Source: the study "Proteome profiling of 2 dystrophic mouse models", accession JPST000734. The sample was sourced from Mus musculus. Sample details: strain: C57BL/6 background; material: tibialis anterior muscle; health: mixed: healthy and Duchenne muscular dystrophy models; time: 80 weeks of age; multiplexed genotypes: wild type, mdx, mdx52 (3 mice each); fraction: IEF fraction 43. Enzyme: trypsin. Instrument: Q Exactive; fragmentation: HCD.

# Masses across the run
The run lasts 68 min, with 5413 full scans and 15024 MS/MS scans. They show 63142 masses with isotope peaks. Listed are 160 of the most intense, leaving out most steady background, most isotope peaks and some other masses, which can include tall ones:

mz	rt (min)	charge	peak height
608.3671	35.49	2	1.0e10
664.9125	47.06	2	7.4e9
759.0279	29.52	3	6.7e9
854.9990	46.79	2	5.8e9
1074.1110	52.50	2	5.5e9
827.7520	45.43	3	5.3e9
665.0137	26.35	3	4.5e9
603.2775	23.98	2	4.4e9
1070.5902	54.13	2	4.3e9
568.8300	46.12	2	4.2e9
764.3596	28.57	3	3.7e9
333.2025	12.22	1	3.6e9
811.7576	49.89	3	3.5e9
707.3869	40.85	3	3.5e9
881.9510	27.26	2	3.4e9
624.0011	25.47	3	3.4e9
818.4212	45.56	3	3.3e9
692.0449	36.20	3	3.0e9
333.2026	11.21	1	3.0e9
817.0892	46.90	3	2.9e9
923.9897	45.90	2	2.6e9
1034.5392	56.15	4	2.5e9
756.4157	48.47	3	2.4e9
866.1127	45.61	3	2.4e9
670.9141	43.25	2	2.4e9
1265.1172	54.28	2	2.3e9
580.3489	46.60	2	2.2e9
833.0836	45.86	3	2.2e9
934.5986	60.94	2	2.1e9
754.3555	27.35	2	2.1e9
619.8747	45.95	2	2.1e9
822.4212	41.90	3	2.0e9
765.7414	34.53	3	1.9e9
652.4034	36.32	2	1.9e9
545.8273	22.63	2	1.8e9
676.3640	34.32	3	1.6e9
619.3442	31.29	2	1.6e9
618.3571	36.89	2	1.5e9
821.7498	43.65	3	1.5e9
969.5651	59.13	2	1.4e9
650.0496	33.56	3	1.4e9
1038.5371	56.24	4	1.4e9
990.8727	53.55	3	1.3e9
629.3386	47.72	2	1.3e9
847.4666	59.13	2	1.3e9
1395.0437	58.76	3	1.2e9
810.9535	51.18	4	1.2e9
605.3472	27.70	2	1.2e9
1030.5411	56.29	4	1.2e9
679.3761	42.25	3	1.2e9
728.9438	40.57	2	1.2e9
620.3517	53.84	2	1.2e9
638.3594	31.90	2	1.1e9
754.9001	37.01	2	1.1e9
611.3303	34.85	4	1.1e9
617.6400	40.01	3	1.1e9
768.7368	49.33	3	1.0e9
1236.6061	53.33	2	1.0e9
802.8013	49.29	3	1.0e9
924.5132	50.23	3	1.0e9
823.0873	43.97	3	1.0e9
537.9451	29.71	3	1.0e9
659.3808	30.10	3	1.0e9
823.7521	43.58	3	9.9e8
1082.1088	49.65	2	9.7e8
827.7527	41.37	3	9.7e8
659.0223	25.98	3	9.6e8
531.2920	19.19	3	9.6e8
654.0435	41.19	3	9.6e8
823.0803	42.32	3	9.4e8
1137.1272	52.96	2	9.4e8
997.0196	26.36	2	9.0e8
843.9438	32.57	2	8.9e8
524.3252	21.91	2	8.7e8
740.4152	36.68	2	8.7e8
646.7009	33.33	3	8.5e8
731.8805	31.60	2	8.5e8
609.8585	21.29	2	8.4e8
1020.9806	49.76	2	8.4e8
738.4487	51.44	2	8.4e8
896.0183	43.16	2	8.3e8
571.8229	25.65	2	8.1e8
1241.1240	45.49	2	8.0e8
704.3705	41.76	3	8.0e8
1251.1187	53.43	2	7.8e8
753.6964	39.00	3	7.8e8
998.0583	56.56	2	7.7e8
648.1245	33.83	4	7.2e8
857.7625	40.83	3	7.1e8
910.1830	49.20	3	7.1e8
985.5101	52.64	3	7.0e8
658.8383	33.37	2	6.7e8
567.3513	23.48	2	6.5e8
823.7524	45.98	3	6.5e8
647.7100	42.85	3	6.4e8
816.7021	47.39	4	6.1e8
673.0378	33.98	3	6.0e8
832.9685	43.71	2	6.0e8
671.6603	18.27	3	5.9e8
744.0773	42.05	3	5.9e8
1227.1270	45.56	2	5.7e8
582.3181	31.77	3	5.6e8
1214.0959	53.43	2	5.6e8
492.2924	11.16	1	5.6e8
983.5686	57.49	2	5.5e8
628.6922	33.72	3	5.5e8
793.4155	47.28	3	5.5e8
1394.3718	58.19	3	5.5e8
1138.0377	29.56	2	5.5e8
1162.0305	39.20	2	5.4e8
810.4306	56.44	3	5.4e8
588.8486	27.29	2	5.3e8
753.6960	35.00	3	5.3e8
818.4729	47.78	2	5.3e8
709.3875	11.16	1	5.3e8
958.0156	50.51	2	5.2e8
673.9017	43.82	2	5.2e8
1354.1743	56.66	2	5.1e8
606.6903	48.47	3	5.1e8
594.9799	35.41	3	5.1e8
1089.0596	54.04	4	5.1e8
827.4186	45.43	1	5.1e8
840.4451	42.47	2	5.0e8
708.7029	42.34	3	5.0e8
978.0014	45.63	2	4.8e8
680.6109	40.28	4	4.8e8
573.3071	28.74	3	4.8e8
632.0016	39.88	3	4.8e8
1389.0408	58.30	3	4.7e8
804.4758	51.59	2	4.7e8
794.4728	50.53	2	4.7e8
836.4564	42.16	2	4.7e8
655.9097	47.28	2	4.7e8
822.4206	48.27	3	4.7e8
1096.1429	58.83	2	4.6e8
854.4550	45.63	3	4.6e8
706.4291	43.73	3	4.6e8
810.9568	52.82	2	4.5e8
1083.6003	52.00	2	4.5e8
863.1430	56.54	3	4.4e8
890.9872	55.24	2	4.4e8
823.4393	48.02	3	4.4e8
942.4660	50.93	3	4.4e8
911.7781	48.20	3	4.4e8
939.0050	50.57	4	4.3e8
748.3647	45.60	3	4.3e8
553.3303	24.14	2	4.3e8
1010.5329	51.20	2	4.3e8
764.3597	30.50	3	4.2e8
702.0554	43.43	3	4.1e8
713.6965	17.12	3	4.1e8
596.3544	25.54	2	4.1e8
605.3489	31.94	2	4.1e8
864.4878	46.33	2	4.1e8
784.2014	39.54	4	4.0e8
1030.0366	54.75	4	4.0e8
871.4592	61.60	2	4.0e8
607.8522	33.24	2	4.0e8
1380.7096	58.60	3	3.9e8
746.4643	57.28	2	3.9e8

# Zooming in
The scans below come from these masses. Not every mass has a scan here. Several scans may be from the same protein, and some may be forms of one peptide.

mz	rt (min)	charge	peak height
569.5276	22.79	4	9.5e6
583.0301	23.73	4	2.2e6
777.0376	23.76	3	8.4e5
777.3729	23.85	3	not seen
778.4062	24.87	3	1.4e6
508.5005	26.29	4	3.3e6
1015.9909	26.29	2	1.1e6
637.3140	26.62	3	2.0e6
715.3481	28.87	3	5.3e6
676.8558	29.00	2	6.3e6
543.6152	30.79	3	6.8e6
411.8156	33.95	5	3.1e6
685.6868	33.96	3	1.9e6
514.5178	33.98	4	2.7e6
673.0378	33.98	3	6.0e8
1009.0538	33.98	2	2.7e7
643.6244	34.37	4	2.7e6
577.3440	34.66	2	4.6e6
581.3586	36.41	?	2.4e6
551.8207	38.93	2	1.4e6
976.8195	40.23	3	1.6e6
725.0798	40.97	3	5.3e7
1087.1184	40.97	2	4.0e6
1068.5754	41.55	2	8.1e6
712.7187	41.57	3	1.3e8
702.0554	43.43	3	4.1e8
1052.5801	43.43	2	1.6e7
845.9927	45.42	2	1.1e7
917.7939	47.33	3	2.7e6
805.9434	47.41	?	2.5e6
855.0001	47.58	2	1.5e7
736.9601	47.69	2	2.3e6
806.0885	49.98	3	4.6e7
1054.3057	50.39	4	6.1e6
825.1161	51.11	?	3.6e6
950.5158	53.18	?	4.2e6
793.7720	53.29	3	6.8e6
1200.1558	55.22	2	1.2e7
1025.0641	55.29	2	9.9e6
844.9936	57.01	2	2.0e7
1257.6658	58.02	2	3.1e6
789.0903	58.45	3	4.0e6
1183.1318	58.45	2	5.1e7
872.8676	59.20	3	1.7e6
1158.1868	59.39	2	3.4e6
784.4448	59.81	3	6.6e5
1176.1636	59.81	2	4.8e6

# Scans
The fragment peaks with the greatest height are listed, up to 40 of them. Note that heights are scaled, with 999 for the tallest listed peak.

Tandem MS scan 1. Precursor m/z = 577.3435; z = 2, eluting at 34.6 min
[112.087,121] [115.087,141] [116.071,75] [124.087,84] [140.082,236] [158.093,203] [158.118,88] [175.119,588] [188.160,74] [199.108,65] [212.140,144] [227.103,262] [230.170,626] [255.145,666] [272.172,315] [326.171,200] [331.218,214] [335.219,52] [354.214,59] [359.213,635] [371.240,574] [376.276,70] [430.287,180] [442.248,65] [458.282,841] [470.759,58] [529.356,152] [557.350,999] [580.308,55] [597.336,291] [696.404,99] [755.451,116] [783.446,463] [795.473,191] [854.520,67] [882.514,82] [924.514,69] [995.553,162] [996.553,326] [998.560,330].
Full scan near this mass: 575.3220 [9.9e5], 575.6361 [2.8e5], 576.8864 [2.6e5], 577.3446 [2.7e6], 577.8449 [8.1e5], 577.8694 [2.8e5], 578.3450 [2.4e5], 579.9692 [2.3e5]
Labelled peaks:
mz,ion
175.119,y1
272.172,y2
371.240,y3
597.336,y5
696.404,y6
795.473,y7
359.213,b1
458.282,b2
557.350,b3
783.446,b5
882.514,b6
158.093,y1-NH3
255.145,y2-NH3
354.214,y3-NH3
580.308,y5-NH3
331.218,a1
430.287,a2
529.356,a3
755.451,a5
854.520,a6
199.108,int. PE-CO
227.103,int. PE
326.171,int. VPE
112.087,imm(R-NH3)
230.170,intact tag
Peptide matches:
- [TMT6plex]-EVVPEVPR | 99%
Source protein: EH domain-binding protein 1-like protein 1 (Ehbp1l1, Q99MS7)

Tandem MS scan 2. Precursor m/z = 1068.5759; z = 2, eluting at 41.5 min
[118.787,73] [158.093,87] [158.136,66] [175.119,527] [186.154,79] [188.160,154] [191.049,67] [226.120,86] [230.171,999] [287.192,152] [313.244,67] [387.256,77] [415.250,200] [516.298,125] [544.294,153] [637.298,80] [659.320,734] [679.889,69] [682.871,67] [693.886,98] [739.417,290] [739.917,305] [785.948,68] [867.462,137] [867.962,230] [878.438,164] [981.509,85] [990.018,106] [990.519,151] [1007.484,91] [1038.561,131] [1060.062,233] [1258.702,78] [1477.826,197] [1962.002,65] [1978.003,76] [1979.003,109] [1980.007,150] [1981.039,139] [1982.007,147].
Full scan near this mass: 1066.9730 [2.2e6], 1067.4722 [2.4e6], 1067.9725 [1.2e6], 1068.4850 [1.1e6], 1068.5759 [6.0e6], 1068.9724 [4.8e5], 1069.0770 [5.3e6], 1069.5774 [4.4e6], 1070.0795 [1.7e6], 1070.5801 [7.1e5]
Labelled peaks:
mz,ion
175.119,y1
637.298,y5
878.438,y7
1007.484,y8
682.871,y9++
1477.826,y10
739.417,y10++
287.192,b1
415.250,b2
544.294,b3
659.320,b4
1258.702,b7
693.886,b8++
785.948,b10++
867.462,b11++
981.509,b13++
158.093,y1-NH3
387.256,a2
516.298,a3
1060.062,parent-NH3++
230.171,intact tag
739.917,y10++ isotope
867.962,b11++ isotope
Peptide matches:
- [TMT6plex]-GQEDLK[TMT6plex]EQLAM[Dioxidation]VER | 90%
Source protein: Myosin-1 (Myh1, Q5SX40) (or a close relative)

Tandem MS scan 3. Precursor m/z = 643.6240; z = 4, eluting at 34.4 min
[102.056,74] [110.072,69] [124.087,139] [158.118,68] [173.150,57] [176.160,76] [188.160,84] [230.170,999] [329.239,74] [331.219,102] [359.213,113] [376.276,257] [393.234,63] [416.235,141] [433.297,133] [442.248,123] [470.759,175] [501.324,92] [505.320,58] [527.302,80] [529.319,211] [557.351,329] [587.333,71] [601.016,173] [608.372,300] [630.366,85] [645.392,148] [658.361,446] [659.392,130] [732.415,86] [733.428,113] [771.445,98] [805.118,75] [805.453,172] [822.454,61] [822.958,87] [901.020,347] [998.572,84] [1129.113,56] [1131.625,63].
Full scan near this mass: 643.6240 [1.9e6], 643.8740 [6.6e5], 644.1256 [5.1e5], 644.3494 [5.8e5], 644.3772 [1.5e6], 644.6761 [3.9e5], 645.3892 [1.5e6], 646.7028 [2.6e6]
Labelled peaks: nothing assigned
Peptide matches: unidentified

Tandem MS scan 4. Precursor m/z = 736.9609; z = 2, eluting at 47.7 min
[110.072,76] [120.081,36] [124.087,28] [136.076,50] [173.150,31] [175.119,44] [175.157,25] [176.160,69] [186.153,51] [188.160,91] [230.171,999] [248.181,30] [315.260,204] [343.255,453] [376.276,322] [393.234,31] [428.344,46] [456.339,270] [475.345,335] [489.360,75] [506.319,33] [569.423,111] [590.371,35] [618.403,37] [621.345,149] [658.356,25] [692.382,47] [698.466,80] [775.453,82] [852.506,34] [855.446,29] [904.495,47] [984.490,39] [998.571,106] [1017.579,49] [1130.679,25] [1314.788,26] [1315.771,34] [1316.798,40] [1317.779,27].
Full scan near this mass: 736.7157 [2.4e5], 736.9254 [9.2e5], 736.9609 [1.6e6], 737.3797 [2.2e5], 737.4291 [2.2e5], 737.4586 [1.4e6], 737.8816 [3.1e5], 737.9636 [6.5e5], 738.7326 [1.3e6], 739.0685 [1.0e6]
Labelled peaks:
mz,ion
376.276,y1
475.345,y2
590.371,y3
775.453,y6
904.495,y7
1017.579,y8
343.255,b1
456.339,b2
569.423,b3
698.466,b4
998.571,b8
315.260,a1
428.344,a2
230.171,intact tag
Peptide matches:
- [TMT6plex]-LLLEGGADVK[TMT6plex] | 99%
Source protein: Ankyrin repeat and SOCS box protein 6 (Asb6, Q91ZU1)

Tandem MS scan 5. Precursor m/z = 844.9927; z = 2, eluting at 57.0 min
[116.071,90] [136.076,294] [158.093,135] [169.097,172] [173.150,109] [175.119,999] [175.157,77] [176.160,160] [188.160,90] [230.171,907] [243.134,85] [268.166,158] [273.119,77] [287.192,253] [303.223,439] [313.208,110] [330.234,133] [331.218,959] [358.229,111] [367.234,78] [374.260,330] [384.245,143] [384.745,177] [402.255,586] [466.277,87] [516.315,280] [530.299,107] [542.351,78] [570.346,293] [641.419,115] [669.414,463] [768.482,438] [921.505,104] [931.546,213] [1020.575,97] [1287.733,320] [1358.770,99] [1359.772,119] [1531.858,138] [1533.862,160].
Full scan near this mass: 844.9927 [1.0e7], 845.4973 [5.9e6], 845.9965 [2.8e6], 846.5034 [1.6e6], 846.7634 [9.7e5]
Labelled peaks:
mz,ion
175.119,y1
516.315,y4
921.505,y7
1020.575,y8
1287.733,y11
1358.770,y12
331.218,b1
402.255,b2
570.346,b4
669.414,b5
768.482,b6
931.546,b7
158.093,y1-NH3
273.119,y2-NH3
384.245,b2-H2O
303.223,a1
374.260,a2
542.351,a4
641.419,a5
169.097,int. AP
243.134,int. IE
268.166,int. PAV
367.234,int. PAVV
530.299,int. PAVVY
136.076,imm(Y)
230.171,intact tag
1359.772,y12 isotope
Peptide matches:
- [TMT6plex]-TAPAVVYIEILDR | 99%
Source protein: Serine protease HTRA2, mitochondrial (Htra2, Q9JIY5)

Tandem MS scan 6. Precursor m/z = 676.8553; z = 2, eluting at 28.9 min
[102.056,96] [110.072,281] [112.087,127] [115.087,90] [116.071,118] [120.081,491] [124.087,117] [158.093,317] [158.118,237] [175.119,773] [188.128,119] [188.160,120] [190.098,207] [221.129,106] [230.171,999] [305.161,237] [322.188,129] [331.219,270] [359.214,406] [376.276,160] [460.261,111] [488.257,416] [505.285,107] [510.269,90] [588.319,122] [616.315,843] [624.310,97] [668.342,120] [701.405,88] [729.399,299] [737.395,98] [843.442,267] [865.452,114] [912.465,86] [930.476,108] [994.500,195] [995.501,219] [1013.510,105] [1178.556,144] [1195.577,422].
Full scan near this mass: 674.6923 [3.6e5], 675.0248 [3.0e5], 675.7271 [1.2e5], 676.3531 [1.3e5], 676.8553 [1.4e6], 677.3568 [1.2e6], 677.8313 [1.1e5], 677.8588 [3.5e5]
Labelled peaks:
mz,ion
175.119,y1
322.188,y2
510.269,y4
624.310,y5
737.395,y6
865.452,y7
994.500,y8
359.214,b1
488.257,b2
616.315,b3
729.399,b4
843.442,b5
930.476,b6
158.093,y1-NH3
305.161,y2-NH3
912.465,b6-H2O
1013.510,b7-H2O
331.219,a1
460.261,a2
588.319,a3
701.405,a4
668.342,parent-NH3++
102.056,imm(E)
112.087,imm(R-NH3)
120.081,imm(F)
230.171,intact tag
995.501,y8 isotope
Peptide matches:
- [TMT6plex]-EEQINSTFR | 99%
Source protein: HC protein (HC, A0A0C6E3V3)

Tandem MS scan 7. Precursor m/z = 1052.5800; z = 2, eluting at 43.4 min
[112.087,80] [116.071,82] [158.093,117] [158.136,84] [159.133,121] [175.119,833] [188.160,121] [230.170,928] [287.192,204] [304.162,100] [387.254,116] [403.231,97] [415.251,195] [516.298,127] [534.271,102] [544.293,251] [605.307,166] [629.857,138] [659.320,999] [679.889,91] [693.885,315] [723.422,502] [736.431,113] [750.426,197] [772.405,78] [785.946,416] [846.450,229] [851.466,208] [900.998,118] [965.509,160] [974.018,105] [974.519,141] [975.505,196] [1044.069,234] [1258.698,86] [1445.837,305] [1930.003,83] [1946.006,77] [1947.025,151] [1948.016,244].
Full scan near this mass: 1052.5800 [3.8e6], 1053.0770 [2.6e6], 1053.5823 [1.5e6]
Against scan 2, this peptide measures about 31.99 Da lighter. Recurring here: that scan's b1, b2, b3, b4, b7, b8++, b10++ and y1. Shifted by that mass, divided by the ion's charge: scan 2's b11++ to 851.466, y5 to 605.307, y7 to 846.450, y10 to 1445.837, y10++ to 723.422.
Labelled peaks:
mz,ion
175.119,y1
304.162,y2
403.231,y3
534.271,y4
605.307,y5
846.450,y7
1445.837,y10
723.422,y10++
287.192,b1
415.251,b2
544.293,b3
659.320,b4
772.405,b5
1258.698,b7
629.857,b7++
693.885,b8++
750.426,b9++
785.946,b10++
851.466,b11++
900.998,b12++
158.093,y1-NH3
387.254,a2
516.298,a3
1044.069,parent-NH3++
112.087,imm(R-NH3)
230.170,intact tag
Peptide matches:
- [TMT6plex]-GQEDLK[TMT6plex]EQLAMVER | 99%
Source protein: Myosin-1 (Myh1, Q5SX40) (or a close relative)

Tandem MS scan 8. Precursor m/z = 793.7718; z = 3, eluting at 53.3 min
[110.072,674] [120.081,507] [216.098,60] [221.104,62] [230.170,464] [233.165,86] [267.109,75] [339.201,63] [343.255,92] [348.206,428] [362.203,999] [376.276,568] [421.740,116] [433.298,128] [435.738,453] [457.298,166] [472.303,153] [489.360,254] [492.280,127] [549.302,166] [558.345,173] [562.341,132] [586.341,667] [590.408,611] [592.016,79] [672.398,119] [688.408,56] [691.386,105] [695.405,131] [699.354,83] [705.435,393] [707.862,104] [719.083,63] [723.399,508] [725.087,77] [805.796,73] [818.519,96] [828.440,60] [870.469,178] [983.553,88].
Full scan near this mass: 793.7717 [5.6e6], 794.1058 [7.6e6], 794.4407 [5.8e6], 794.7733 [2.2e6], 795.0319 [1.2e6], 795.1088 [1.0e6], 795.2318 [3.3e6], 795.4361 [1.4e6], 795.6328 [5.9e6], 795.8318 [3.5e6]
Labelled peaks:
mz,ion
376.276,y1
489.360,y2
590.408,y3
705.435,y4
818.519,y5
343.255,b1
457.298,b2
586.341,b3
723.399,b4
362.203,b4++
870.469,b5
435.738,b5++
983.553,b6
492.280,b6++
549.302,b7++
707.862,b10++
688.408,y4-NH3
699.354,b10-NH3++
558.345,a3
695.405,a4
216.098,int. NT
267.109,int. EH
110.072,imm(H)
120.081,imm(F)
230.170,intact tag
Peptide matches:
- [TMT6plex]-LNEHFLNTTDFLDTIK[TMT6plex] | 99%
Source protein: Isocitrate dehydrogenase [NADP], mitochondrial (Idh2, P54071)

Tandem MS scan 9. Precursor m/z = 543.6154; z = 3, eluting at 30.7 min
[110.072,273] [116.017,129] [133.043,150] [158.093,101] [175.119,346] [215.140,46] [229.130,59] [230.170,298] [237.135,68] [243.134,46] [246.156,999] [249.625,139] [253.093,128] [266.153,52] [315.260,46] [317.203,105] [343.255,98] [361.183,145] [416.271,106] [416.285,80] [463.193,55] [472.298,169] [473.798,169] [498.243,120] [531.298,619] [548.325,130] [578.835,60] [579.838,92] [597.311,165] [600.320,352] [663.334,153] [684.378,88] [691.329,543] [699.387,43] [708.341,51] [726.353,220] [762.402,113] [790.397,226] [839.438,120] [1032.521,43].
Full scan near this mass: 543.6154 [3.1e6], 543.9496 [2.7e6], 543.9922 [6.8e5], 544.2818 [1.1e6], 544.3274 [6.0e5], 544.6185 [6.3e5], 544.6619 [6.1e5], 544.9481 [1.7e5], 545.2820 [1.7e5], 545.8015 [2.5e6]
Labelled peaks:
mz,ion
175.119,y1
246.156,y2
361.183,y3
498.243,y4
249.625,y4++
597.311,y5
726.353,y6
839.438,y7
317.203,b1
416.271,b2
531.298,b3
691.329,b4
790.397,b5
1032.521,b7
158.093,y1-NH3
229.130,y2-NH3
708.341,y6-H2O
663.334,a4
762.402,a5
215.140,int. IE-CO
237.135,int. VH
243.134,int. IE
253.093,int. HD
110.072,imm(H)
133.043,imm(C(cam))
230.170,intact tag
Peptide matches:
- [TMT6plex]-SVDC[Carbamidomethyl]VIEVHDAR | 99%
Source protein: Mitochondrial ribosome-associated GTPase 1 (Mtg1, Q8R2R6)

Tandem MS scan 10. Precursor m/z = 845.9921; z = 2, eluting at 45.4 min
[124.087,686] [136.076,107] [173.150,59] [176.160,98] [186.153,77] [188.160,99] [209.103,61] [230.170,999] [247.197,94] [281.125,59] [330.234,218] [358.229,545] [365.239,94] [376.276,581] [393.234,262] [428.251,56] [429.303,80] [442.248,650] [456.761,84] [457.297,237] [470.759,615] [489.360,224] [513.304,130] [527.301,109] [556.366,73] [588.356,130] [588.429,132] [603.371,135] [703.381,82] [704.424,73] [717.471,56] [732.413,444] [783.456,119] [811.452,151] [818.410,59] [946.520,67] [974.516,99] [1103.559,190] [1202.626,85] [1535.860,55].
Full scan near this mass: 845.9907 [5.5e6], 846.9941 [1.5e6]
Labelled peaks:
mz,ion
376.276,y1
489.360,y2
588.429,y3
717.471,y4
358.229,b1
457.297,b2
556.366,b3
811.452,b6
974.516,b7
1103.559,b8
1202.626,b9
330.234,a1
429.303,a2
783.456,a6
946.520,a7
136.076,imm(Y)
230.170,intact tag
Peptide matches:
- [TMT6plex]-QVVD[Dehydrated]SAYEVIK[TMT6plex] | 75%
- [TMT6plex]-QVVDS[Dehydrated]AYEVIK[TMT6plex] | 10%
Localization is not certain.
Source protein: L-lactate dehydrogenase A chain (Ldha, P06151)

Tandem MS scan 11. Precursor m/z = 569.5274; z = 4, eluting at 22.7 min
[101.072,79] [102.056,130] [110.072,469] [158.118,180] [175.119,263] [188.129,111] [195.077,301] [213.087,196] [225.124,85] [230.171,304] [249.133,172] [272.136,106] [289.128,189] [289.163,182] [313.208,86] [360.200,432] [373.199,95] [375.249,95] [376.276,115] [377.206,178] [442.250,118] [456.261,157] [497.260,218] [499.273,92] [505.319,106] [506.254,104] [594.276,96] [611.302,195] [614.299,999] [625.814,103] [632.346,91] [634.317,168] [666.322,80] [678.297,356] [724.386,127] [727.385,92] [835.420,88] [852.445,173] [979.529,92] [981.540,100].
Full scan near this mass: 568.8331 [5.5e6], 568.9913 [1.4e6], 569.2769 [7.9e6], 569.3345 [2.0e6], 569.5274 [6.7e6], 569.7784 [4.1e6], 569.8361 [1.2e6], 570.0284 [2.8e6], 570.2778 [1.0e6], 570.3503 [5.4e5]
Labelled peaks:
mz,ion
175.119,y1
289.163,y2
377.206,b1
506.254,b2
678.297,b4
272.136,y2-NH3
442.250,b2-CH4SO
499.273,b3-CH4SO
614.299,b4-CH4SO
727.385,b5-CH4SO
101.072,imm(Q)
102.056,imm(E)
110.072,imm(H)
230.171,intact tag
Peptide matches:
- [TMT6plex]-M[Oxidation]EGDLNEMEIQLNHSNR | 45%
Source protein: Myosin-1 (Myh1, Q5SX40) (or a close relative), if the peptide is right

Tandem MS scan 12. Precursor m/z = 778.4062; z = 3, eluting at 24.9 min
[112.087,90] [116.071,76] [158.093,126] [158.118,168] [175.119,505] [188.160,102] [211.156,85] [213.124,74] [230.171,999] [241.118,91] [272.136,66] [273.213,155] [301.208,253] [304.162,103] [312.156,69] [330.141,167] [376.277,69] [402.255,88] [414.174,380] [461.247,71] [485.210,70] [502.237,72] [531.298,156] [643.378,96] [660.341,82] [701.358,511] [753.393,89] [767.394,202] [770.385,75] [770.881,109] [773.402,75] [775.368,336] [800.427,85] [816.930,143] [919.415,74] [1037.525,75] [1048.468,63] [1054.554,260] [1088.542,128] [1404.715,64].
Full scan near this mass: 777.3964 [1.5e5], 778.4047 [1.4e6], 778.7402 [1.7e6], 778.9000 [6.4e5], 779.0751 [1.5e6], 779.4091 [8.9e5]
Labelled peaks:
mz,ion
175.119,y1
461.247,y4
701.358,y6
800.427,y7
643.378,y9++
301.208,b1
402.255,b2
531.298,b3
660.341,b4
775.368,b5
919.415,b7
1048.468,b8
767.394,b10++
816.930,b11++
158.093,y1-NH3
272.136,y2-NH3
273.213,a1
213.124,int. PE[Methyl]-CO
241.118,int. PE[Methyl]
312.156,int. PE[Methyl]A
112.087,imm(R-NH3)
230.171,intact tag
Peptide matches:
- [TMT6plex]-ATEEDGSEQK[TMT6plex]VPE[Methyl]ATNR | 90%
Source protein: Antithrombin-III (Serpinc1, P32261)

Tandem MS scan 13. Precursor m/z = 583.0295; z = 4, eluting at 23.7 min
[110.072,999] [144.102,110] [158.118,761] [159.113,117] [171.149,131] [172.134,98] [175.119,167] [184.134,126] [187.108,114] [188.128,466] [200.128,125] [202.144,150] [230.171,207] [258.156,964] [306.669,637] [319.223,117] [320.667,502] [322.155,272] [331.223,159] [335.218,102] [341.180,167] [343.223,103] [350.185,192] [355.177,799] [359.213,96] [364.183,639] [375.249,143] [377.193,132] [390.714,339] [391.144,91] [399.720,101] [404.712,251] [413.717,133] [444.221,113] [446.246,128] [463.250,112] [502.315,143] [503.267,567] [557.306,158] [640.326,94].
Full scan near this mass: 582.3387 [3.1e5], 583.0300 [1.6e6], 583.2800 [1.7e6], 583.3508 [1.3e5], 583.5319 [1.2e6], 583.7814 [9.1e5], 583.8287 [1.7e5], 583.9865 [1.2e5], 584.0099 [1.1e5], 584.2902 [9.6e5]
Labelled peaks:
mz,ion
175.119,y1
322.155,y2
359.213,b1
446.246,b2
503.267,b3
640.326,b4
320.667,b4++
364.183,b5++
413.717,b6++
463.250,b7++
258.156,y2-CH4SO
444.221,y4-CH4SO
557.306,y5-CH4SO
355.177,b5-H2O++
404.712,b6-H2O++
331.223,a1
159.113,int. SV-CO
187.108,int. SV
110.072,imm(H)
230.171,intact tag
Peptide matches:
- [TMT6plex]-ESGHSVVVDSEESHLADM[Oxidation]R | 99%
Source protein: Transport and Golgi organization protein 1 homolog (Mia3, Q8BI84)

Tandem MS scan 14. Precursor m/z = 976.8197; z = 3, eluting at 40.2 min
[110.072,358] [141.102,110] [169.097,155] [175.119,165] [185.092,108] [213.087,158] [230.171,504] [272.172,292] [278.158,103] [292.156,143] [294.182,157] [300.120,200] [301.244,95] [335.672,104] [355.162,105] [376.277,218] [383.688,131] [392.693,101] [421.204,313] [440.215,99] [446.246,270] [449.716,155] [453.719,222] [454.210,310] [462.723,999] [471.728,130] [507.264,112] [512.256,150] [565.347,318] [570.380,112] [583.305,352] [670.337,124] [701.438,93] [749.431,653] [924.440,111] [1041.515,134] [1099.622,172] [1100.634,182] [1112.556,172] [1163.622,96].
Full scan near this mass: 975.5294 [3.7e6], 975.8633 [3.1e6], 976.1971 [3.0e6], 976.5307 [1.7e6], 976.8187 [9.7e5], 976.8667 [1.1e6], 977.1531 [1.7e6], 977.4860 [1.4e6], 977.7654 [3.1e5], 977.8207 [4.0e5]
Labelled peaks:
mz,ion
175.119,y1
272.172,y2
565.347,y5
749.431,y7
1163.622,y11
446.246,b2
583.305,b3
292.156,b3++
670.337,b4
335.672,b4++
392.693,b5++
421.204,b6++
471.728,b7++
1041.515,b8
1112.556,b9
1099.622,y11-CH4SO
383.688,b5-H2O++
924.440,b7-H2O
462.723,b7-H2O++
512.256,b8-H2O++
141.102,int. AP-CO
169.097,int. AP
185.092,int. SP
213.087,int. PD
294.182,int. PPV
300.120,int. PDS
355.162,int. PAAD
110.072,imm(H)
230.171,intact tag
1100.634,y11-CH4SO isotope
Peptide matches:
- [TMT6plex]-SEHSNGTVAPDSPAADGPM[Oxidation]LPSPPVPR | 99%
Source protein: Junctophilin-2 (Jph2, Q9ET78)

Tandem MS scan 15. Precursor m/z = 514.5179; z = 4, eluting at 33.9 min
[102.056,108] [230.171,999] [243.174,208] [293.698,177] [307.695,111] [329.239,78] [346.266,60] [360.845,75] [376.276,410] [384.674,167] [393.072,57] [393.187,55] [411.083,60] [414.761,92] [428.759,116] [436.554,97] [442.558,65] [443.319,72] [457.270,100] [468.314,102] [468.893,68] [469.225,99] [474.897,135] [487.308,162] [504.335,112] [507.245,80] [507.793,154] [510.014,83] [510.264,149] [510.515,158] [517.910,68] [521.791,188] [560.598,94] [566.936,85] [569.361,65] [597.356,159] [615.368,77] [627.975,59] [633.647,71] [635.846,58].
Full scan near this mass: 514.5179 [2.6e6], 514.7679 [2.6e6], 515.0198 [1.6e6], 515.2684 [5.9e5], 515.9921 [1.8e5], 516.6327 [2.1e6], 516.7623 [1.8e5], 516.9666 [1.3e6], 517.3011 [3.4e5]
Labelled peaks:
mz,ion
376.276,y1
504.335,y2
393.187,y4++
507.245,y6++
329.239,b1
243.174,b2++
307.695,b3++
428.759,b5++
457.270,b6++
521.791,b7++
635.846,b9++
487.308,y2-NH3
384.674,y4-NH3++
468.314,b2-NH3
597.356,b3-NH3
510.014,parent-H2O++++
510.264,parent-NH3++++
393.072,int. ENE[Cation:Ca]-H2O
411.083,int. ENE[Cation:Ca]
102.056,imm(E)
230.171,intact tag
510.515,parent-NH3++++ isotope
Peptide matches:
- [TMT6plex]-VRELEGEVENEQK[TMT6plex] with a calcium ion in place of two protons (+37.947 Da); the site is not settled | 90%
Source protein: Myosin-1 (Myh1, Q5SX40) (or a close relative)

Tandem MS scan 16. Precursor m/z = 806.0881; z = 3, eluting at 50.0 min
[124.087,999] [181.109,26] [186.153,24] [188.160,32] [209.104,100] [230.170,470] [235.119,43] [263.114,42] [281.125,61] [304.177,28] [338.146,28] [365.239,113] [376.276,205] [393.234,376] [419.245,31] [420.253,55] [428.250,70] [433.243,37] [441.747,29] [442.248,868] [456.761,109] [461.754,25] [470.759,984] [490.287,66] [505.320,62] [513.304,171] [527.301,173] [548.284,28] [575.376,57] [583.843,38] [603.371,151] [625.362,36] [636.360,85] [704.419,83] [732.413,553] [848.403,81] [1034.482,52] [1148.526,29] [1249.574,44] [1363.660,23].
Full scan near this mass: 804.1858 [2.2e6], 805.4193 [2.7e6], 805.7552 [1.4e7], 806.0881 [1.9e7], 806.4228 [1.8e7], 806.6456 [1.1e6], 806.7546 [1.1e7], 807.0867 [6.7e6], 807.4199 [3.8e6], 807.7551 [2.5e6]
Labelled peaks: nothing assigned
Peptide matches: no confident match

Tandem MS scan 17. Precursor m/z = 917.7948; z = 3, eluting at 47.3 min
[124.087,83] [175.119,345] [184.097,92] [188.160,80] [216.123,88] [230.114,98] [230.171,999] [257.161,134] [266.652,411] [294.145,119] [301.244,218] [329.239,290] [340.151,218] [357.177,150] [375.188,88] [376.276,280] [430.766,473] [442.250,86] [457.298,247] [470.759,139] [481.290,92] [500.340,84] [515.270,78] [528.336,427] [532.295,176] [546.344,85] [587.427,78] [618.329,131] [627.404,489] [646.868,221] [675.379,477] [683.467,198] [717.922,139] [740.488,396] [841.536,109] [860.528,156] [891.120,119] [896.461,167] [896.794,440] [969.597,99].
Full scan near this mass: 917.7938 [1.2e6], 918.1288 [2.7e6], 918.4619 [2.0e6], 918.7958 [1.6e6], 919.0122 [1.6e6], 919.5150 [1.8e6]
Labelled peaks:
mz,ion
175.119,y1
532.295,y4
266.652,y4++
329.239,b1
457.298,b2
528.336,b3
627.404,b4
740.488,b5
841.536,b6
969.597,b7
515.270,y4-NH3
301.244,a1
500.340,a3
896.461,parent-CH4SO+++
230.171,intact tag
896.794,parent-CH4SO+++ isotope
Peptide matches:
- [TMT6plex]-VQAVITQM[Oxidation]EEVC[Carbamidomethyl]QTIEDNSRR | 90%
Source protein: Tripartite motif-containing protein 54 (Trim54, Q9ERP3)

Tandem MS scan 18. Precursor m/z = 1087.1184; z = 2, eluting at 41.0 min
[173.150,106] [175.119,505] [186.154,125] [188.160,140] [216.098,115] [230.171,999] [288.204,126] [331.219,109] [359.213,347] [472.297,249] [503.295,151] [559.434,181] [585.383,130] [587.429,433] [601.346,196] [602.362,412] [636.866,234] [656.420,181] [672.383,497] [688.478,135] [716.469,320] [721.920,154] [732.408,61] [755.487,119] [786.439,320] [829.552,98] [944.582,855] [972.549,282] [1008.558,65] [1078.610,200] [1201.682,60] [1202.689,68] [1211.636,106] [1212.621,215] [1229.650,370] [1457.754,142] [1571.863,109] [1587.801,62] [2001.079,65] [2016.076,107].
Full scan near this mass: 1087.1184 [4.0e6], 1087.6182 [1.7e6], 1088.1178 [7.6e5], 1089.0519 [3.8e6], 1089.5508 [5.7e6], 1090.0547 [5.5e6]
Labelled peaks:
mz,ion
175.119,y1
288.204,y2
503.295,y4
602.362,y5
972.549,y9
1229.650,y11
1457.754,y13
587.429,b1
716.469,b2
829.552,b3
944.582,b4
1201.682,b6
636.866,b7++
672.383,b8++
721.920,b9++
1571.863,b10
786.439,b10++
1211.636,y11-H2O
1212.621,y11-NH3
559.434,a1
688.478,a2
1078.610,parent-NH3++
216.098,int. SQ
230.171,intact tag
1202.689,b6 isotope
Peptide matches:
- [TMT6plex]-K[TMT6plex]EIDQEAAVEVSQLR | 99%
Source protein: Cytochrome b-c1 complex subunit Rieske, mitochondrial (Uqcrfs1, Q9CR68)

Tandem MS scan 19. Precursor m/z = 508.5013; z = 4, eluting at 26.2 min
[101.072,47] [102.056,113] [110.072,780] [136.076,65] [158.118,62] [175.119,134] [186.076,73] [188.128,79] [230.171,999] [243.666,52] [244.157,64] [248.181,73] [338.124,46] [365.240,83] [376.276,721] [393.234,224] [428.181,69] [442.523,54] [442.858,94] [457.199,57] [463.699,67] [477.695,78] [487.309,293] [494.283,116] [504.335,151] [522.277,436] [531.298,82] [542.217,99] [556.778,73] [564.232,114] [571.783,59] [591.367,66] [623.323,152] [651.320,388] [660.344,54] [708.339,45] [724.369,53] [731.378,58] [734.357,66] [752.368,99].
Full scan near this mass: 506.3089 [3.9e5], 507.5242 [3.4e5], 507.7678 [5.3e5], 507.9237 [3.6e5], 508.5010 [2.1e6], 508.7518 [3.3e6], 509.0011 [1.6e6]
Labelled peaks:
mz,ion
376.276,y1
504.335,y2
591.367,y3
571.783,y8++
393.234,b1
522.277,b2
651.320,b3
752.368,b4
564.232,b7++
487.309,y2-NH3
244.157,y2-NH3++
734.357,b4-H2O
365.240,a1
494.283,a2
623.323,a3
724.369,a4
101.072,imm(Q)
102.056,imm(E)
110.072,imm(H)
136.076,imm(Y)
230.171,intact tag
Peptide matches:
- [TMT6plex]-YEETHAELEASQK[TMT6plex] with a calcium ion in place of two protons (+37.947 Da) (unlocalised) | 90%
Source protein: Myosin-1 (Myh1, Q5SX40) (or a close relative)

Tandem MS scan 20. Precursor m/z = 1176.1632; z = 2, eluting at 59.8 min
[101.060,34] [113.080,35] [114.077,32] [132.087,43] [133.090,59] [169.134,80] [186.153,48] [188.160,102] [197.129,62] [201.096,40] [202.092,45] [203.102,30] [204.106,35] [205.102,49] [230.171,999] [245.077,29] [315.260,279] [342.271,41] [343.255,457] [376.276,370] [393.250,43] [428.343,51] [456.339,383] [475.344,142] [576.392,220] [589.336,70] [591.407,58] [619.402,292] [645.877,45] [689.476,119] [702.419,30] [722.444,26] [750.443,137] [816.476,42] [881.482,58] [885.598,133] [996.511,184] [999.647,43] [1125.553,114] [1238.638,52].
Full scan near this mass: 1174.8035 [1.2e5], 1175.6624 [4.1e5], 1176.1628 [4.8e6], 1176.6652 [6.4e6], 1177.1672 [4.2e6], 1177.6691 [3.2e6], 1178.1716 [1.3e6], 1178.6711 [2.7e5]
Labelled peaks:
mz,ion
376.276,y1
475.344,y2
576.392,y3
689.476,y4
885.598,y6
999.647,y7
343.255,b1
456.339,b2
619.402,b3
750.443,b4
881.482,b5
996.511,b6
1125.553,b7
1238.638,b8
315.260,a1
428.343,a2
591.407,a3
722.444,a4
169.134,int. PV-CO
197.129,int. PV
245.077,int. DE
230.171,intact tag
Peptide matches:
- [TMT6plex]-ILYMMDEINNPVLTVK[TMT6plex] | 99%
Source protein: Cytochrome c oxidase subunit 2 (Mtco2, P00405)

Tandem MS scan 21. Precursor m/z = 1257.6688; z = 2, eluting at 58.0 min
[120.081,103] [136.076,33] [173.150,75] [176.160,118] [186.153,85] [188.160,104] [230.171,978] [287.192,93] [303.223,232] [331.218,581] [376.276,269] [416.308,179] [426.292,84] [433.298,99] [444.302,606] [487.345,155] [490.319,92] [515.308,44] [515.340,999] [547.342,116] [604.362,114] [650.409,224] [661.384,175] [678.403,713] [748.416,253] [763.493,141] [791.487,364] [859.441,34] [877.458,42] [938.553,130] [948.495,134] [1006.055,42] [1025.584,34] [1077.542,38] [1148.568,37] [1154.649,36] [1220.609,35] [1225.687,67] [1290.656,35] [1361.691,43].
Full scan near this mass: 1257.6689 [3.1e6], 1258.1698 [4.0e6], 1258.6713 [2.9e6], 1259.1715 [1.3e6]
Labelled peaks:
mz,ion
376.276,y1
433.298,y2
490.319,y3
547.342,y4
604.362,y5
661.384,y6
748.416,y7
877.458,y8
948.495,y9
1077.542,y10
1148.568,y11
1290.656,y13
1361.691,y14
331.218,b1
444.302,b2
515.340,b3
678.403,b4
791.487,b5
938.553,b6
1025.584,b7
859.441,y8-H2O
426.292,b2-H2O
303.223,a1
416.308,a2
487.345,a3
650.409,a4
763.493,a5
120.081,imm(F)
136.076,imm(Y)
230.171,intact tag
Peptide matches:
- [TMT6plex]-TLAYLFSGAAAAAEAESGGGGGK[TMT6plex] | 99%
Source protein: Myosin-1 (Myh1, Q5SX40)

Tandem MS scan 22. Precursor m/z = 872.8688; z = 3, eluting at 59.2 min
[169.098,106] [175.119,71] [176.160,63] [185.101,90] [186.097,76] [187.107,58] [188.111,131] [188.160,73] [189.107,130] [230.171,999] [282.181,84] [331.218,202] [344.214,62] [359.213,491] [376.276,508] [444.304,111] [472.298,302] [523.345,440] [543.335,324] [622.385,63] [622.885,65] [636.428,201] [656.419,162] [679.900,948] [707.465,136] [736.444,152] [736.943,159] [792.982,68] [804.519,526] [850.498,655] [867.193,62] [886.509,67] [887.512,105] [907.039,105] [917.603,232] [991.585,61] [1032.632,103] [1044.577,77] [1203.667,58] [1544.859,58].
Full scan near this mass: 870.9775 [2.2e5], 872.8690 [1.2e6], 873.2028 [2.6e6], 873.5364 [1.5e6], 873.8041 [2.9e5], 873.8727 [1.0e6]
Labelled peaks:
mz,ion
376.276,y1
523.345,y2
636.428,y3
707.465,y4
804.519,y5
917.603,y6
1032.632,y7
359.213,b1
472.298,b2
543.335,b3
656.419,b4
886.509,b6
622.385,b7++
679.900,b8++
736.444,b9++
792.982,b10++
850.498,b11++
907.039,b12++
331.218,a1
444.304,a2
867.193,parent-NH3+++
169.098,int. PA
282.181,int. LPA
230.171,intact tag
622.885,b7++ isotope
736.943,b9++ isotope
Peptide matches:
- [TMT6plex]-ELALTEK[TMT6plex]DIIDLPALFK[TMT6plex] | 99%
Source protein: Protein-arginine deiminase type-2 (Padi2, Q08642)

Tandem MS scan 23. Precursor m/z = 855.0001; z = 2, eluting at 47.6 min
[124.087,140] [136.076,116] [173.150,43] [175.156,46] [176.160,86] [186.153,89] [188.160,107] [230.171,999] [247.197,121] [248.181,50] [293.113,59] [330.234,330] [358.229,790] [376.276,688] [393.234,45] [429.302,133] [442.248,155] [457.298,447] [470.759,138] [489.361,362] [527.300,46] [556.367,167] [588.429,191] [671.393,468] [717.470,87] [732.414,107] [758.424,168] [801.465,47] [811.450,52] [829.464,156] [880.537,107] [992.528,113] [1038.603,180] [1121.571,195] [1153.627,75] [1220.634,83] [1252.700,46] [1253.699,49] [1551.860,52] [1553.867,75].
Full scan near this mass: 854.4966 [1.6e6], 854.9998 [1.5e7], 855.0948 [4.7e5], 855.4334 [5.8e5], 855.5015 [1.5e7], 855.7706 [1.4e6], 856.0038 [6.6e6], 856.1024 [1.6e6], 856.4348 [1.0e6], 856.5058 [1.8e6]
Labelled peaks:
mz,ion
376.276,y1
489.361,y2
588.429,y3
717.470,y4
880.537,y5
1038.603,y7
1153.627,y8
1252.700,y9
358.229,b1
457.298,b2
556.367,b3
671.393,b4
758.424,b5
829.464,b6
992.528,b7
1121.571,b8
1220.634,b9
811.450,b6-H2O
330.234,a1
429.302,a2
801.465,a6
293.113,int. YE
136.076,imm(Y)
230.171,intact tag
1253.699,y9 isotope
Peptide matches:
- [TMT6plex]-QVVDSAYEVIK[TMT6plex] | 99%
Source protein: L-lactate dehydrogenase A chain (Ldha, P06151)

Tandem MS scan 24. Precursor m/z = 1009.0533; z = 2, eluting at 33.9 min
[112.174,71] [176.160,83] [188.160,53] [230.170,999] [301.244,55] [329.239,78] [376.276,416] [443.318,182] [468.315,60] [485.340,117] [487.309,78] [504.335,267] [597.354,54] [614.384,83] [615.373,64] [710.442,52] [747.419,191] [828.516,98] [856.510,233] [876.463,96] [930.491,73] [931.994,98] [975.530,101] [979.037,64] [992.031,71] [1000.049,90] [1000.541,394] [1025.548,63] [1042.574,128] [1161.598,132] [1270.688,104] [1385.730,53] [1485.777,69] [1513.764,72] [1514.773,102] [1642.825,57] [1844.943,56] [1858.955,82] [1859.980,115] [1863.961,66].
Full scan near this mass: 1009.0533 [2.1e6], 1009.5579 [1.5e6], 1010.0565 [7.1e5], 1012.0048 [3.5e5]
Relative to scan 15, this peptide measures about 37.95 Da lighter. Shared peaks include scan 15's b1, y1 and y2.
Labelled peaks:
mz,ion
376.276,y1
504.335,y2
747.419,y4
876.463,y5
975.530,y6
1161.598,y8
329.239,b1
485.340,b2
614.384,b3
856.510,b5
1042.574,b7
1270.688,b9
1513.764,b11
487.309,y2-NH3
615.373,y3-H2O
468.315,b2-NH3
597.354,b3-NH3
710.442,b4-NH3
1025.548,b7-NH3
301.244,a1
828.516,a5
1485.777,a11
1000.049,parent-H2O++
1000.541,parent-NH3++
230.170,intact tag
1514.773,b11 isotope
Peptide matches:
- [TMT6plex]-VRELEGEVENEQK[TMT6plex] | 99%
Source protein: Myosin-1 (Myh1, Q5SX40) (or a close relative)

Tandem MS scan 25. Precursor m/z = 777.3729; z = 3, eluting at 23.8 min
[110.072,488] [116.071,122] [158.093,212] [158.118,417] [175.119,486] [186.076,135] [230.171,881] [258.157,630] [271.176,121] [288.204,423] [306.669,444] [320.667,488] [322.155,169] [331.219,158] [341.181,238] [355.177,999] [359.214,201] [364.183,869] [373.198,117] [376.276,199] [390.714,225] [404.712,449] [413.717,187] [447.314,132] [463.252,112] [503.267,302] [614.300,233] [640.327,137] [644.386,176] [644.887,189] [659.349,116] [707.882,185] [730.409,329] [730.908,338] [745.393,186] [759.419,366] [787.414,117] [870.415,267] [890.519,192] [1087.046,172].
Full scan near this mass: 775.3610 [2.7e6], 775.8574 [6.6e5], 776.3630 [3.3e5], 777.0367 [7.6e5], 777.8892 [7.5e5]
Labelled peaks:
mz,ion
175.119,y1
322.155,y2
359.214,b1
503.267,b3
640.327,b4
320.667,b4++
364.183,b5++
413.717,b6++
463.252,b7++
158.093,y1-NH3
258.157,y2-CH4SO
355.177,b5-H2O++
404.712,b6-H2O++
331.219,a1
110.072,imm(H)
230.171,intact tag
Peptide matches:
- [TMT6plex]-ESGHSVVVDSEESHLADM[Oxidation]R selected as M+1 | 80%
Source protein: Transport and Golgi organization protein 1 homolog (Mia3, Q8BI84), if the peptide is right

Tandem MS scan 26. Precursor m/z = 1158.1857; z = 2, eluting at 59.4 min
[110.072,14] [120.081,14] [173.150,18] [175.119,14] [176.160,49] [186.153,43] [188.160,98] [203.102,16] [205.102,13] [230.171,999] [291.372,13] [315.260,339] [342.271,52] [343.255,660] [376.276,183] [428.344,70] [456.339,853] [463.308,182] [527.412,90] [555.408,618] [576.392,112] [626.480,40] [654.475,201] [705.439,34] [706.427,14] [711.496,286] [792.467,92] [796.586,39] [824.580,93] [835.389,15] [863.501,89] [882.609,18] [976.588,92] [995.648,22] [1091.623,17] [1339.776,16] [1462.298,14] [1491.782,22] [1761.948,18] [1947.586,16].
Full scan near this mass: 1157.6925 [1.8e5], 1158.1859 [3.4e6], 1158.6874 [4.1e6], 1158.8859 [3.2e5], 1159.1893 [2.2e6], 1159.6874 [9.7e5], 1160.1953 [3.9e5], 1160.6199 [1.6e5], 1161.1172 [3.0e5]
Labelled peaks:
mz,ion
376.276,y1
463.308,y2
576.392,y3
705.439,y4
792.467,y5
863.501,y6
976.588,y7
1091.623,y8
1491.782,y13
343.255,b1
456.339,b2
555.408,b3
654.475,b4
711.496,b5
824.580,b6
995.648,b8
1339.776,b12
315.260,a1
428.344,a2
527.412,a3
626.480,a4
796.586,a6
230.171,intact tag
Peptide matches:
- [TMT6plex]-ILVVGIGNSAADIASELSK[TMT6plex] | 99%
Source protein: Dimethylaniline monooxygenase [N-oxide-forming] 2 (Fmo2, Q8K2I3)

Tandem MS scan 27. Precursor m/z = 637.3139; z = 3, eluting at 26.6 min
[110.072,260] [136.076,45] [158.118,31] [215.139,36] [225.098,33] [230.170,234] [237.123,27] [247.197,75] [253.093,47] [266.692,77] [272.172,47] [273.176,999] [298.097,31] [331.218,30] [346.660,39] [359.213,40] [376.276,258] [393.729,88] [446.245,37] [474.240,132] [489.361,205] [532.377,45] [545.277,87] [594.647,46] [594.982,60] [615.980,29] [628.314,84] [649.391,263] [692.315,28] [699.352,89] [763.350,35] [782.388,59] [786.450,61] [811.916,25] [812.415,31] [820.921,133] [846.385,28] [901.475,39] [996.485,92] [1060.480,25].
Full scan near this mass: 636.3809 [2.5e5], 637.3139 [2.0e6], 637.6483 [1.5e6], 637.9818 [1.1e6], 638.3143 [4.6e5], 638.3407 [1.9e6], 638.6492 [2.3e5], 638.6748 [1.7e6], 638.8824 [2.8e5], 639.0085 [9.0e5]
Labelled peaks:
mz,ion
376.276,y1
489.361,y2
649.391,y3
786.450,y4
393.729,y4++
901.475,y5
359.213,b1
474.240,b2
545.277,b3
692.315,b4
763.350,b5
628.314,b4-CH4SO
699.352,b5-CH4SO
846.385,b6-CH4SO
1060.480,b8-CH4SO
331.218,a1
446.245,a2
615.980,parent-CH4SO+++
110.072,imm(H)
230.170,intact tag
Peptide matches:
- [TMT6plex]-EDAM[Oxidation]AM[Oxidation]VDHC[Carbamidomethyl]LK[TMT6plex] | 99%
Source protein: Matrin-3 (Matr3, Q8K310)

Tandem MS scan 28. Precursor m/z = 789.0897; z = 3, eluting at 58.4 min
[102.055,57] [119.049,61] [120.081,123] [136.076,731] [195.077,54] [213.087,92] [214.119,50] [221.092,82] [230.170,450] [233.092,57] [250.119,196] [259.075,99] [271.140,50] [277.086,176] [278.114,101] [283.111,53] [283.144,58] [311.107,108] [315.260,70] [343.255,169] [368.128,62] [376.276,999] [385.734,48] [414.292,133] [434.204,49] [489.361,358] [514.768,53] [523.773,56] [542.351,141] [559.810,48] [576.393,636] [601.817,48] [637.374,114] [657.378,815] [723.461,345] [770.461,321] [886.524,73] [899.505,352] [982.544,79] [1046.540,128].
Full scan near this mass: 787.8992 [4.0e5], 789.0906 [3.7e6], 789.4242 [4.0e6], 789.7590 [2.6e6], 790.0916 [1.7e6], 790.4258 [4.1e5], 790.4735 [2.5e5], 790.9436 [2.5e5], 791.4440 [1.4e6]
Labelled peaks:
mz,ion
376.276,y1
489.361,y2
576.393,y3
723.461,y4
886.524,y5
343.255,b1
414.292,b2
542.351,b3
657.378,b4
770.461,b5
899.505,b6
1046.540,b7
982.544,b7-CH4SO
315.260,a1
214.119,int. VN
221.092,int. YG
250.119,int. NY-CO
259.075,int. EM[Oxidation]-H2O
271.140,int. GVN
277.086,int. EM[Oxidation]
278.114,int. NY
283.111,int. M[Oxidation]Y-CO
311.107,int. M[Oxidation]Y
368.128,int. M[Oxidation]YG
434.204,int. YGVN
102.055,imm(E)
120.081,imm(F)
136.076,imm(Y)
230.170,intact tag
Peptide matches:
- [TMT6plex]-IAQDLEM[Oxidation]YGVNYFSIK[TMT6plex] | 99%
Source protein: Moesin (Msn, P26041)

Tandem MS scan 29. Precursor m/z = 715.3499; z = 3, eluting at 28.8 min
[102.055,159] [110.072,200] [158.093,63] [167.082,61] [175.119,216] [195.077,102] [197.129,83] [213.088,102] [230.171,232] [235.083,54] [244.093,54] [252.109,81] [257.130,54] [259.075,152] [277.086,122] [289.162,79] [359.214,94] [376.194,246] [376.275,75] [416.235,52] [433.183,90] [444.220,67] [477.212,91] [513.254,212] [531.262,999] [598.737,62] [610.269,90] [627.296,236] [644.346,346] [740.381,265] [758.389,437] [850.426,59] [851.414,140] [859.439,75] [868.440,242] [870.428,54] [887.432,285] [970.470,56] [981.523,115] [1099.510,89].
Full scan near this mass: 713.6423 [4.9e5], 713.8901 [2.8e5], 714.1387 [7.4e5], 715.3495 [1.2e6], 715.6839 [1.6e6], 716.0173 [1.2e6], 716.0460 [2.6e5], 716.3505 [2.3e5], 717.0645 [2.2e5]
Labelled peaks:
mz,ion
175.119,y1
289.162,y2
376.194,y3
513.254,y4
257.130,y4++
627.296,y5
740.381,y6
868.440,y7
981.523,y8
359.214,b1
416.235,b2
531.262,b3
644.346,b4
758.389,b5
887.432,b6
158.093,y1-NH3
610.269,y5-NH3
850.426,y7-H2O
851.414,y7-NH3
970.470,b7-CH4SO
1099.510,b8-CH4SO
859.439,a6
244.093,int. NE
252.109,int. NH
259.075,int. EM[Oxidation]-H2O
277.086,int. EM[Oxidation]
102.055,imm(E)
110.072,imm(H)
230.171,intact tag
Peptide matches:
- [TMT6plex]-EGDLNEM[Oxidation]EIQLNHSNR | 99%
Source protein: Myosin-1 (Myh1, Q5SX40) (or a close relative)

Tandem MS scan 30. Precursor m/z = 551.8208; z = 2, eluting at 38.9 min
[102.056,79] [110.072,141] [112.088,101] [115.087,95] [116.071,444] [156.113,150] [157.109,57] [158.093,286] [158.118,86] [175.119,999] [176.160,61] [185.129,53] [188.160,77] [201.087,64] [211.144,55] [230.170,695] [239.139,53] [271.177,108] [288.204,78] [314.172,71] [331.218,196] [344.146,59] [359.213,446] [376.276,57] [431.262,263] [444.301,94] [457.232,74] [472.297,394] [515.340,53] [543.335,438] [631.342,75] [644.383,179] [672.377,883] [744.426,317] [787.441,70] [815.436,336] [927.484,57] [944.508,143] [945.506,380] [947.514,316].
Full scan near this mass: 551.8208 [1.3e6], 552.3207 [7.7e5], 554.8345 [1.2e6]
Labelled peaks:
mz,ion
175.119,y1
288.204,y2
431.262,y3
631.342,y5
744.426,y6
359.213,b1
472.297,b2
543.335,b3
672.377,b4
815.436,b5
157.109,y1-H2O
158.093,y1-NH3
271.177,y2-NH3
331.218,a1
444.301,a2
515.340,a3
644.383,a4
787.441,a5
185.129,int. LA
201.087,int. AE
314.172,int. LAE
344.146,int. AEE[Methyl]
457.232,int. LAEE[Methyl]
102.056,imm(E)
112.088,imm(R-NH3)
230.170,intact tag
Peptide matches:
- [TMT6plex]-ELAEE[Methyl]LR | 90%
Source protein: Kelch-like protein 41 (Klhl41, A2AUC9)

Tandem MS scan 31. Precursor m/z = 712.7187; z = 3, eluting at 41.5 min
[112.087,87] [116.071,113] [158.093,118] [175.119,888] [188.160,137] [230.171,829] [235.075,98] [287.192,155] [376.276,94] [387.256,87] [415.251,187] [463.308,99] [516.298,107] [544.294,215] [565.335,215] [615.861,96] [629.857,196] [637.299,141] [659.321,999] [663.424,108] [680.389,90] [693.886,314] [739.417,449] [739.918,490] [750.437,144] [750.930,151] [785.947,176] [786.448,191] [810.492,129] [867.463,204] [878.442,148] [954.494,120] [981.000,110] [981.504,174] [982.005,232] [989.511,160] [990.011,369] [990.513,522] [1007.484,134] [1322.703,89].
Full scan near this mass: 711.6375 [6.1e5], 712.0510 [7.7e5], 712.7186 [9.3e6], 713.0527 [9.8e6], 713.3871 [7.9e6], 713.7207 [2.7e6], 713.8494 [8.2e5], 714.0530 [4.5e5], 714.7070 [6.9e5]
Same neutral mass as scan 2, at another charge and at about the same time. The peaks in common include scan 2's b8++, b10++, b11++, y1, y5, y7, y8 and y10++.
Labelled peaks:
mz,ion
175.119,y1
637.299,y5
878.442,y7
1007.484,y8
739.417,y10++
287.192,b1
415.251,b2
544.294,b3
659.321,b4
565.335,b6++
629.857,b7++
693.886,b8++
785.947,b10++
867.463,b11++
158.093,y1-NH3
387.256,a2
516.298,a3
235.075,int. AM[Dioxidation]
112.087,imm(R-NH3)
230.171,intact tag
739.918,y10++ isotope
786.448,b10++ isotope
Peptide matches:
- [TMT6plex]-GQEDLK[TMT6plex]EQLAM[Dioxidation]VER | 90%
Source protein: Myosin-1 (Myh1, Q5SX40) (or a close relative)

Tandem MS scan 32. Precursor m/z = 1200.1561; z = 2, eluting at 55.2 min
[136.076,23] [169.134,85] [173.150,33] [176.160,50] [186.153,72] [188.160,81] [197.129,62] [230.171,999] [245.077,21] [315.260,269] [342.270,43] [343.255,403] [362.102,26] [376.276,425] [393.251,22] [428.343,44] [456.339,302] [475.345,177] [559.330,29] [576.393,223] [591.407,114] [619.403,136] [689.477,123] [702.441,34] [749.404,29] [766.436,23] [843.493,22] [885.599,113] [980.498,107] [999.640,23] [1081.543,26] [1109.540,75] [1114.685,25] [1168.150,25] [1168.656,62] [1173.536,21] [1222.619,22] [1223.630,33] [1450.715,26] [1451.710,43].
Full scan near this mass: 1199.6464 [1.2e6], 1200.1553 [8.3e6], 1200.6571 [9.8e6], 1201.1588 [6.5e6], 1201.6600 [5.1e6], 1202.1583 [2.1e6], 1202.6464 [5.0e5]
Against scan 20, this peptide measures about 47.99 Da heavier. Shared peaks include that scan's b2, b3, y1, y2, y3, y4, y6 and y7. Shifted by that mass: scan 20's b7 to 1173.536.
Labelled peaks:
mz,ion
376.276,y1
475.345,y2
576.393,y3
689.477,y4
885.599,y6
999.640,y7
343.255,b1
456.339,b2
619.403,b3
766.436,b4
1173.536,b7
702.441,b4-CH4SO
980.498,b6-CH4SO
1109.540,b7-CH4SO
1222.619,b8-CH4SO
1450.715,b10-CH4SO
315.260,a1
428.343,a2
591.407,a3
1168.150,parent-CH4SO++
169.134,int. PV-CO
197.129,int. PV
245.077,int. DE
136.076,imm(Y)
230.171,intact tag
1168.656,parent-CH4SO++ isotope
1223.630,b8-CH4SO isotope
1451.710,b10-CH4SO isotope
Peptide matches:
- [TMT6plex]-ILYM[Oxidation]M[Dioxidation]DEINNPVLTVK[TMT6plex] | 90%
Source protein: Cytochrome c oxidase subunit 2 (Mtco2, P00405)

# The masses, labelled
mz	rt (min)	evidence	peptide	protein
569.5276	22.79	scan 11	[TMT6plex]-M[Oxidation]EGDLNEMEIQLNHSNR (only a guess)	Myh1 (or a close relative), if the peptide is right
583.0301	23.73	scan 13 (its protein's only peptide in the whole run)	[TMT6plex]-ESGHSVVVDSEESHLADM[Oxidation]R	Mia3 (rests on one peptide)
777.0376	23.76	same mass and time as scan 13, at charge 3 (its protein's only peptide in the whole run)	[TMT6plex]-ESGHSVVVDSEESHLADM[Oxidation]R	Mia3 (rests on one peptide)
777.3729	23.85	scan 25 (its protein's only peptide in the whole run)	[TMT6plex]-ESGHSVVVDSEESHLADM[Oxidation]R selected as M+1 (uncertain)	Mia3, if the peptide is right (rests on one peptide)
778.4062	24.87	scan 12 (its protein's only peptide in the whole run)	[TMT6plex]-ATEEDGSEQK[TMT6plex]VPE[Methyl]ATNR	Serpinc1 (rests on one peptide)
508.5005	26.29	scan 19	[TMT6plex]-YEETHAELEASQK[TMT6plex], carrying a calcium ion in place of two protons (+37.947 Da) at an undetermined site	Myh1 (or a close relative)
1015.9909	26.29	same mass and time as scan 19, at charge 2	[TMT6plex]-YEETHAELEASQK[TMT6plex] and a calcium ion in place of two protons (+37.947 Da), position not fixed by the fragments	Myh1 (or a close relative)
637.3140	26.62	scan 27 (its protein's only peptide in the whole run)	[TMT6plex]-EDAM[Oxidation]AM[Oxidation]VDHC[Carbamidomethyl]LK[TMT6plex]	Matr3 (rests on one peptide)
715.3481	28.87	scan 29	[TMT6plex]-EGDLNEM[Oxidation]EIQLNHSNR	Myh1 (or a close relative)
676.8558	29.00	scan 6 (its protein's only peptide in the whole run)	[TMT6plex]-EEQINSTFR	HC protein (A0A0C6E3V3) (rests on one peptide)
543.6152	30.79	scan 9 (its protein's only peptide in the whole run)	[TMT6plex]-SVDC[Carbamidomethyl]VIEVHDAR	Mtg1 (rests on one peptide)
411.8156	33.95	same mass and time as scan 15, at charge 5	[TMT6plex]-VRELEGEVENEQK[TMT6plex], carrying a calcium ion in place of two protons (+37.947 Da) at an undetermined site	Myh1 (or a close relative)
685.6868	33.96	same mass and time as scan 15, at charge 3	[TMT6plex]-VRELEGEVENEQK[TMT6plex] plus a calcium ion in place of two protons (+37.947 Da), site not determined	Myh1 (or a close relative)
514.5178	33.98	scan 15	[TMT6plex]-VRELEGEVENEQK[TMT6plex] + a calcium ion in place of two protons (+37.947 Da) (site open)	Myh1 (or a close relative)
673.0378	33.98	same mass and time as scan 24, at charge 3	[TMT6plex]-VRELEGEVENEQK[TMT6plex]	Myh1 (or a close relative)
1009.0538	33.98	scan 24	[TMT6plex]-VRELEGEVENEQK[TMT6plex]	Myh1 (or a close relative)
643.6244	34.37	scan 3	unknown	-
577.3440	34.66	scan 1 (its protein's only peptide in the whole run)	[TMT6plex]-EVVPEVPR	Ehbp1l1 (rests on one peptide)
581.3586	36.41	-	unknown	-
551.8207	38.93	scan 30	[TMT6plex]-ELAEE[Methyl]LR	Klhl41
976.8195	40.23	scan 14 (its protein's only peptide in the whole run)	[TMT6plex]-SEHSNGTVAPDSPAADGPM[Oxidation]LPSPPVPR	Jph2 (rests on one peptide)
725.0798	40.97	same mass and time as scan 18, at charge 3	[TMT6plex]-K[TMT6plex]EIDQEAAVEVSQLR	Uqcrfs1
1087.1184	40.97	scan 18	[TMT6plex]-K[TMT6plex]EIDQEAAVEVSQLR	Uqcrfs1
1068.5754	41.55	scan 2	[TMT6plex]-GQEDLK[TMT6plex]EQLAM[Dioxidation]VER	Myh1 (or a close relative)
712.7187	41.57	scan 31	[TMT6plex]-GQEDLK[TMT6plex]EQLAM[Dioxidation]VER	Myh1 (or a close relative)
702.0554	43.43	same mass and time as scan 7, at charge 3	[TMT6plex]-GQEDLK[TMT6plex]EQLAMVER	Myh1 (or a close relative)
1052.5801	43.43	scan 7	[TMT6plex]-GQEDLK[TMT6plex]EQLAMVER	Myh1 (or a close relative)
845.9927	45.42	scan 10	[TMT6plex]-QVVD[Dehydrated]SAYEVIK[TMT6plex] (site uncertain)	Ldha
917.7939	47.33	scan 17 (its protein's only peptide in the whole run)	[TMT6plex]-VQAVITQM[Oxidation]EEVC[Carbamidomethyl]QTIEDNSRR	Trim54 (rests on one peptide)
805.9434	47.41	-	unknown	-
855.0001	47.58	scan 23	[TMT6plex]-QVVDSAYEVIK[TMT6plex]	Ldha
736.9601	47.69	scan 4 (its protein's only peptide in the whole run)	[TMT6plex]-LLLEGGADVK[TMT6plex]	Asb6 (rests on one peptide)
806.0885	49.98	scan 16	unknown	-
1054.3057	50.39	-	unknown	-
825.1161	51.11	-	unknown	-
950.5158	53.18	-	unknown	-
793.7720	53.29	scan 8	[TMT6plex]-LNEHFLNTTDFLDTIK[TMT6plex]	Idh2
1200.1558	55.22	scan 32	[TMT6plex]-ILYM[Oxidation]M[Dioxidation]DEINNPVLTVK[TMT6plex]	Mtco2
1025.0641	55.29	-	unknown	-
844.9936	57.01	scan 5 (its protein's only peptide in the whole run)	[TMT6plex]-TAPAVVYIEILDR	Htra2 (rests on one peptide)
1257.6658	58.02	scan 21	[TMT6plex]-TLAYLFSGAAAAAEAESGGGGGK[TMT6plex]	Myh1
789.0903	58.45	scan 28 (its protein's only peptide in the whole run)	[TMT6plex]-IAQDLEM[Oxidation]YGVNYFSIK[TMT6plex]	Msn (rests on one peptide)
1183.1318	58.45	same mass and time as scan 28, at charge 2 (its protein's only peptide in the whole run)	[TMT6plex]-IAQDLEM[Oxidation]YGVNYFSIK[TMT6plex]	Msn (rests on one peptide)
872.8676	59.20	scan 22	[TMT6plex]-ELALTEK[TMT6plex]DIIDLPALFK[TMT6plex]	Padi2
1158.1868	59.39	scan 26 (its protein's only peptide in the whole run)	[TMT6plex]-ILVVGIGNSAADIASELSK[TMT6plex]	Fmo2 (rests on one peptide)
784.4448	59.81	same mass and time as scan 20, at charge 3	[TMT6plex]-ILYMMDEINNPVLTVK[TMT6plex]	Mtco2
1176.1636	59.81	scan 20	[TMT6plex]-ILYMMDEINNPVLTVK[TMT6plex]	Mtco2

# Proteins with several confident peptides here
- Scans 2, 7, 15, 19, 21, 24, 29 and 31: 5 peptides of Myosin-1 (Myh1, Q5SX40). These scans cover residues 619-641, 1467-1479, 1626-1641, 1670-1683 and 1826-1838 of its 1942 residues. 4 of the peptides could also come from a close relative. Scan 11 may belong here too.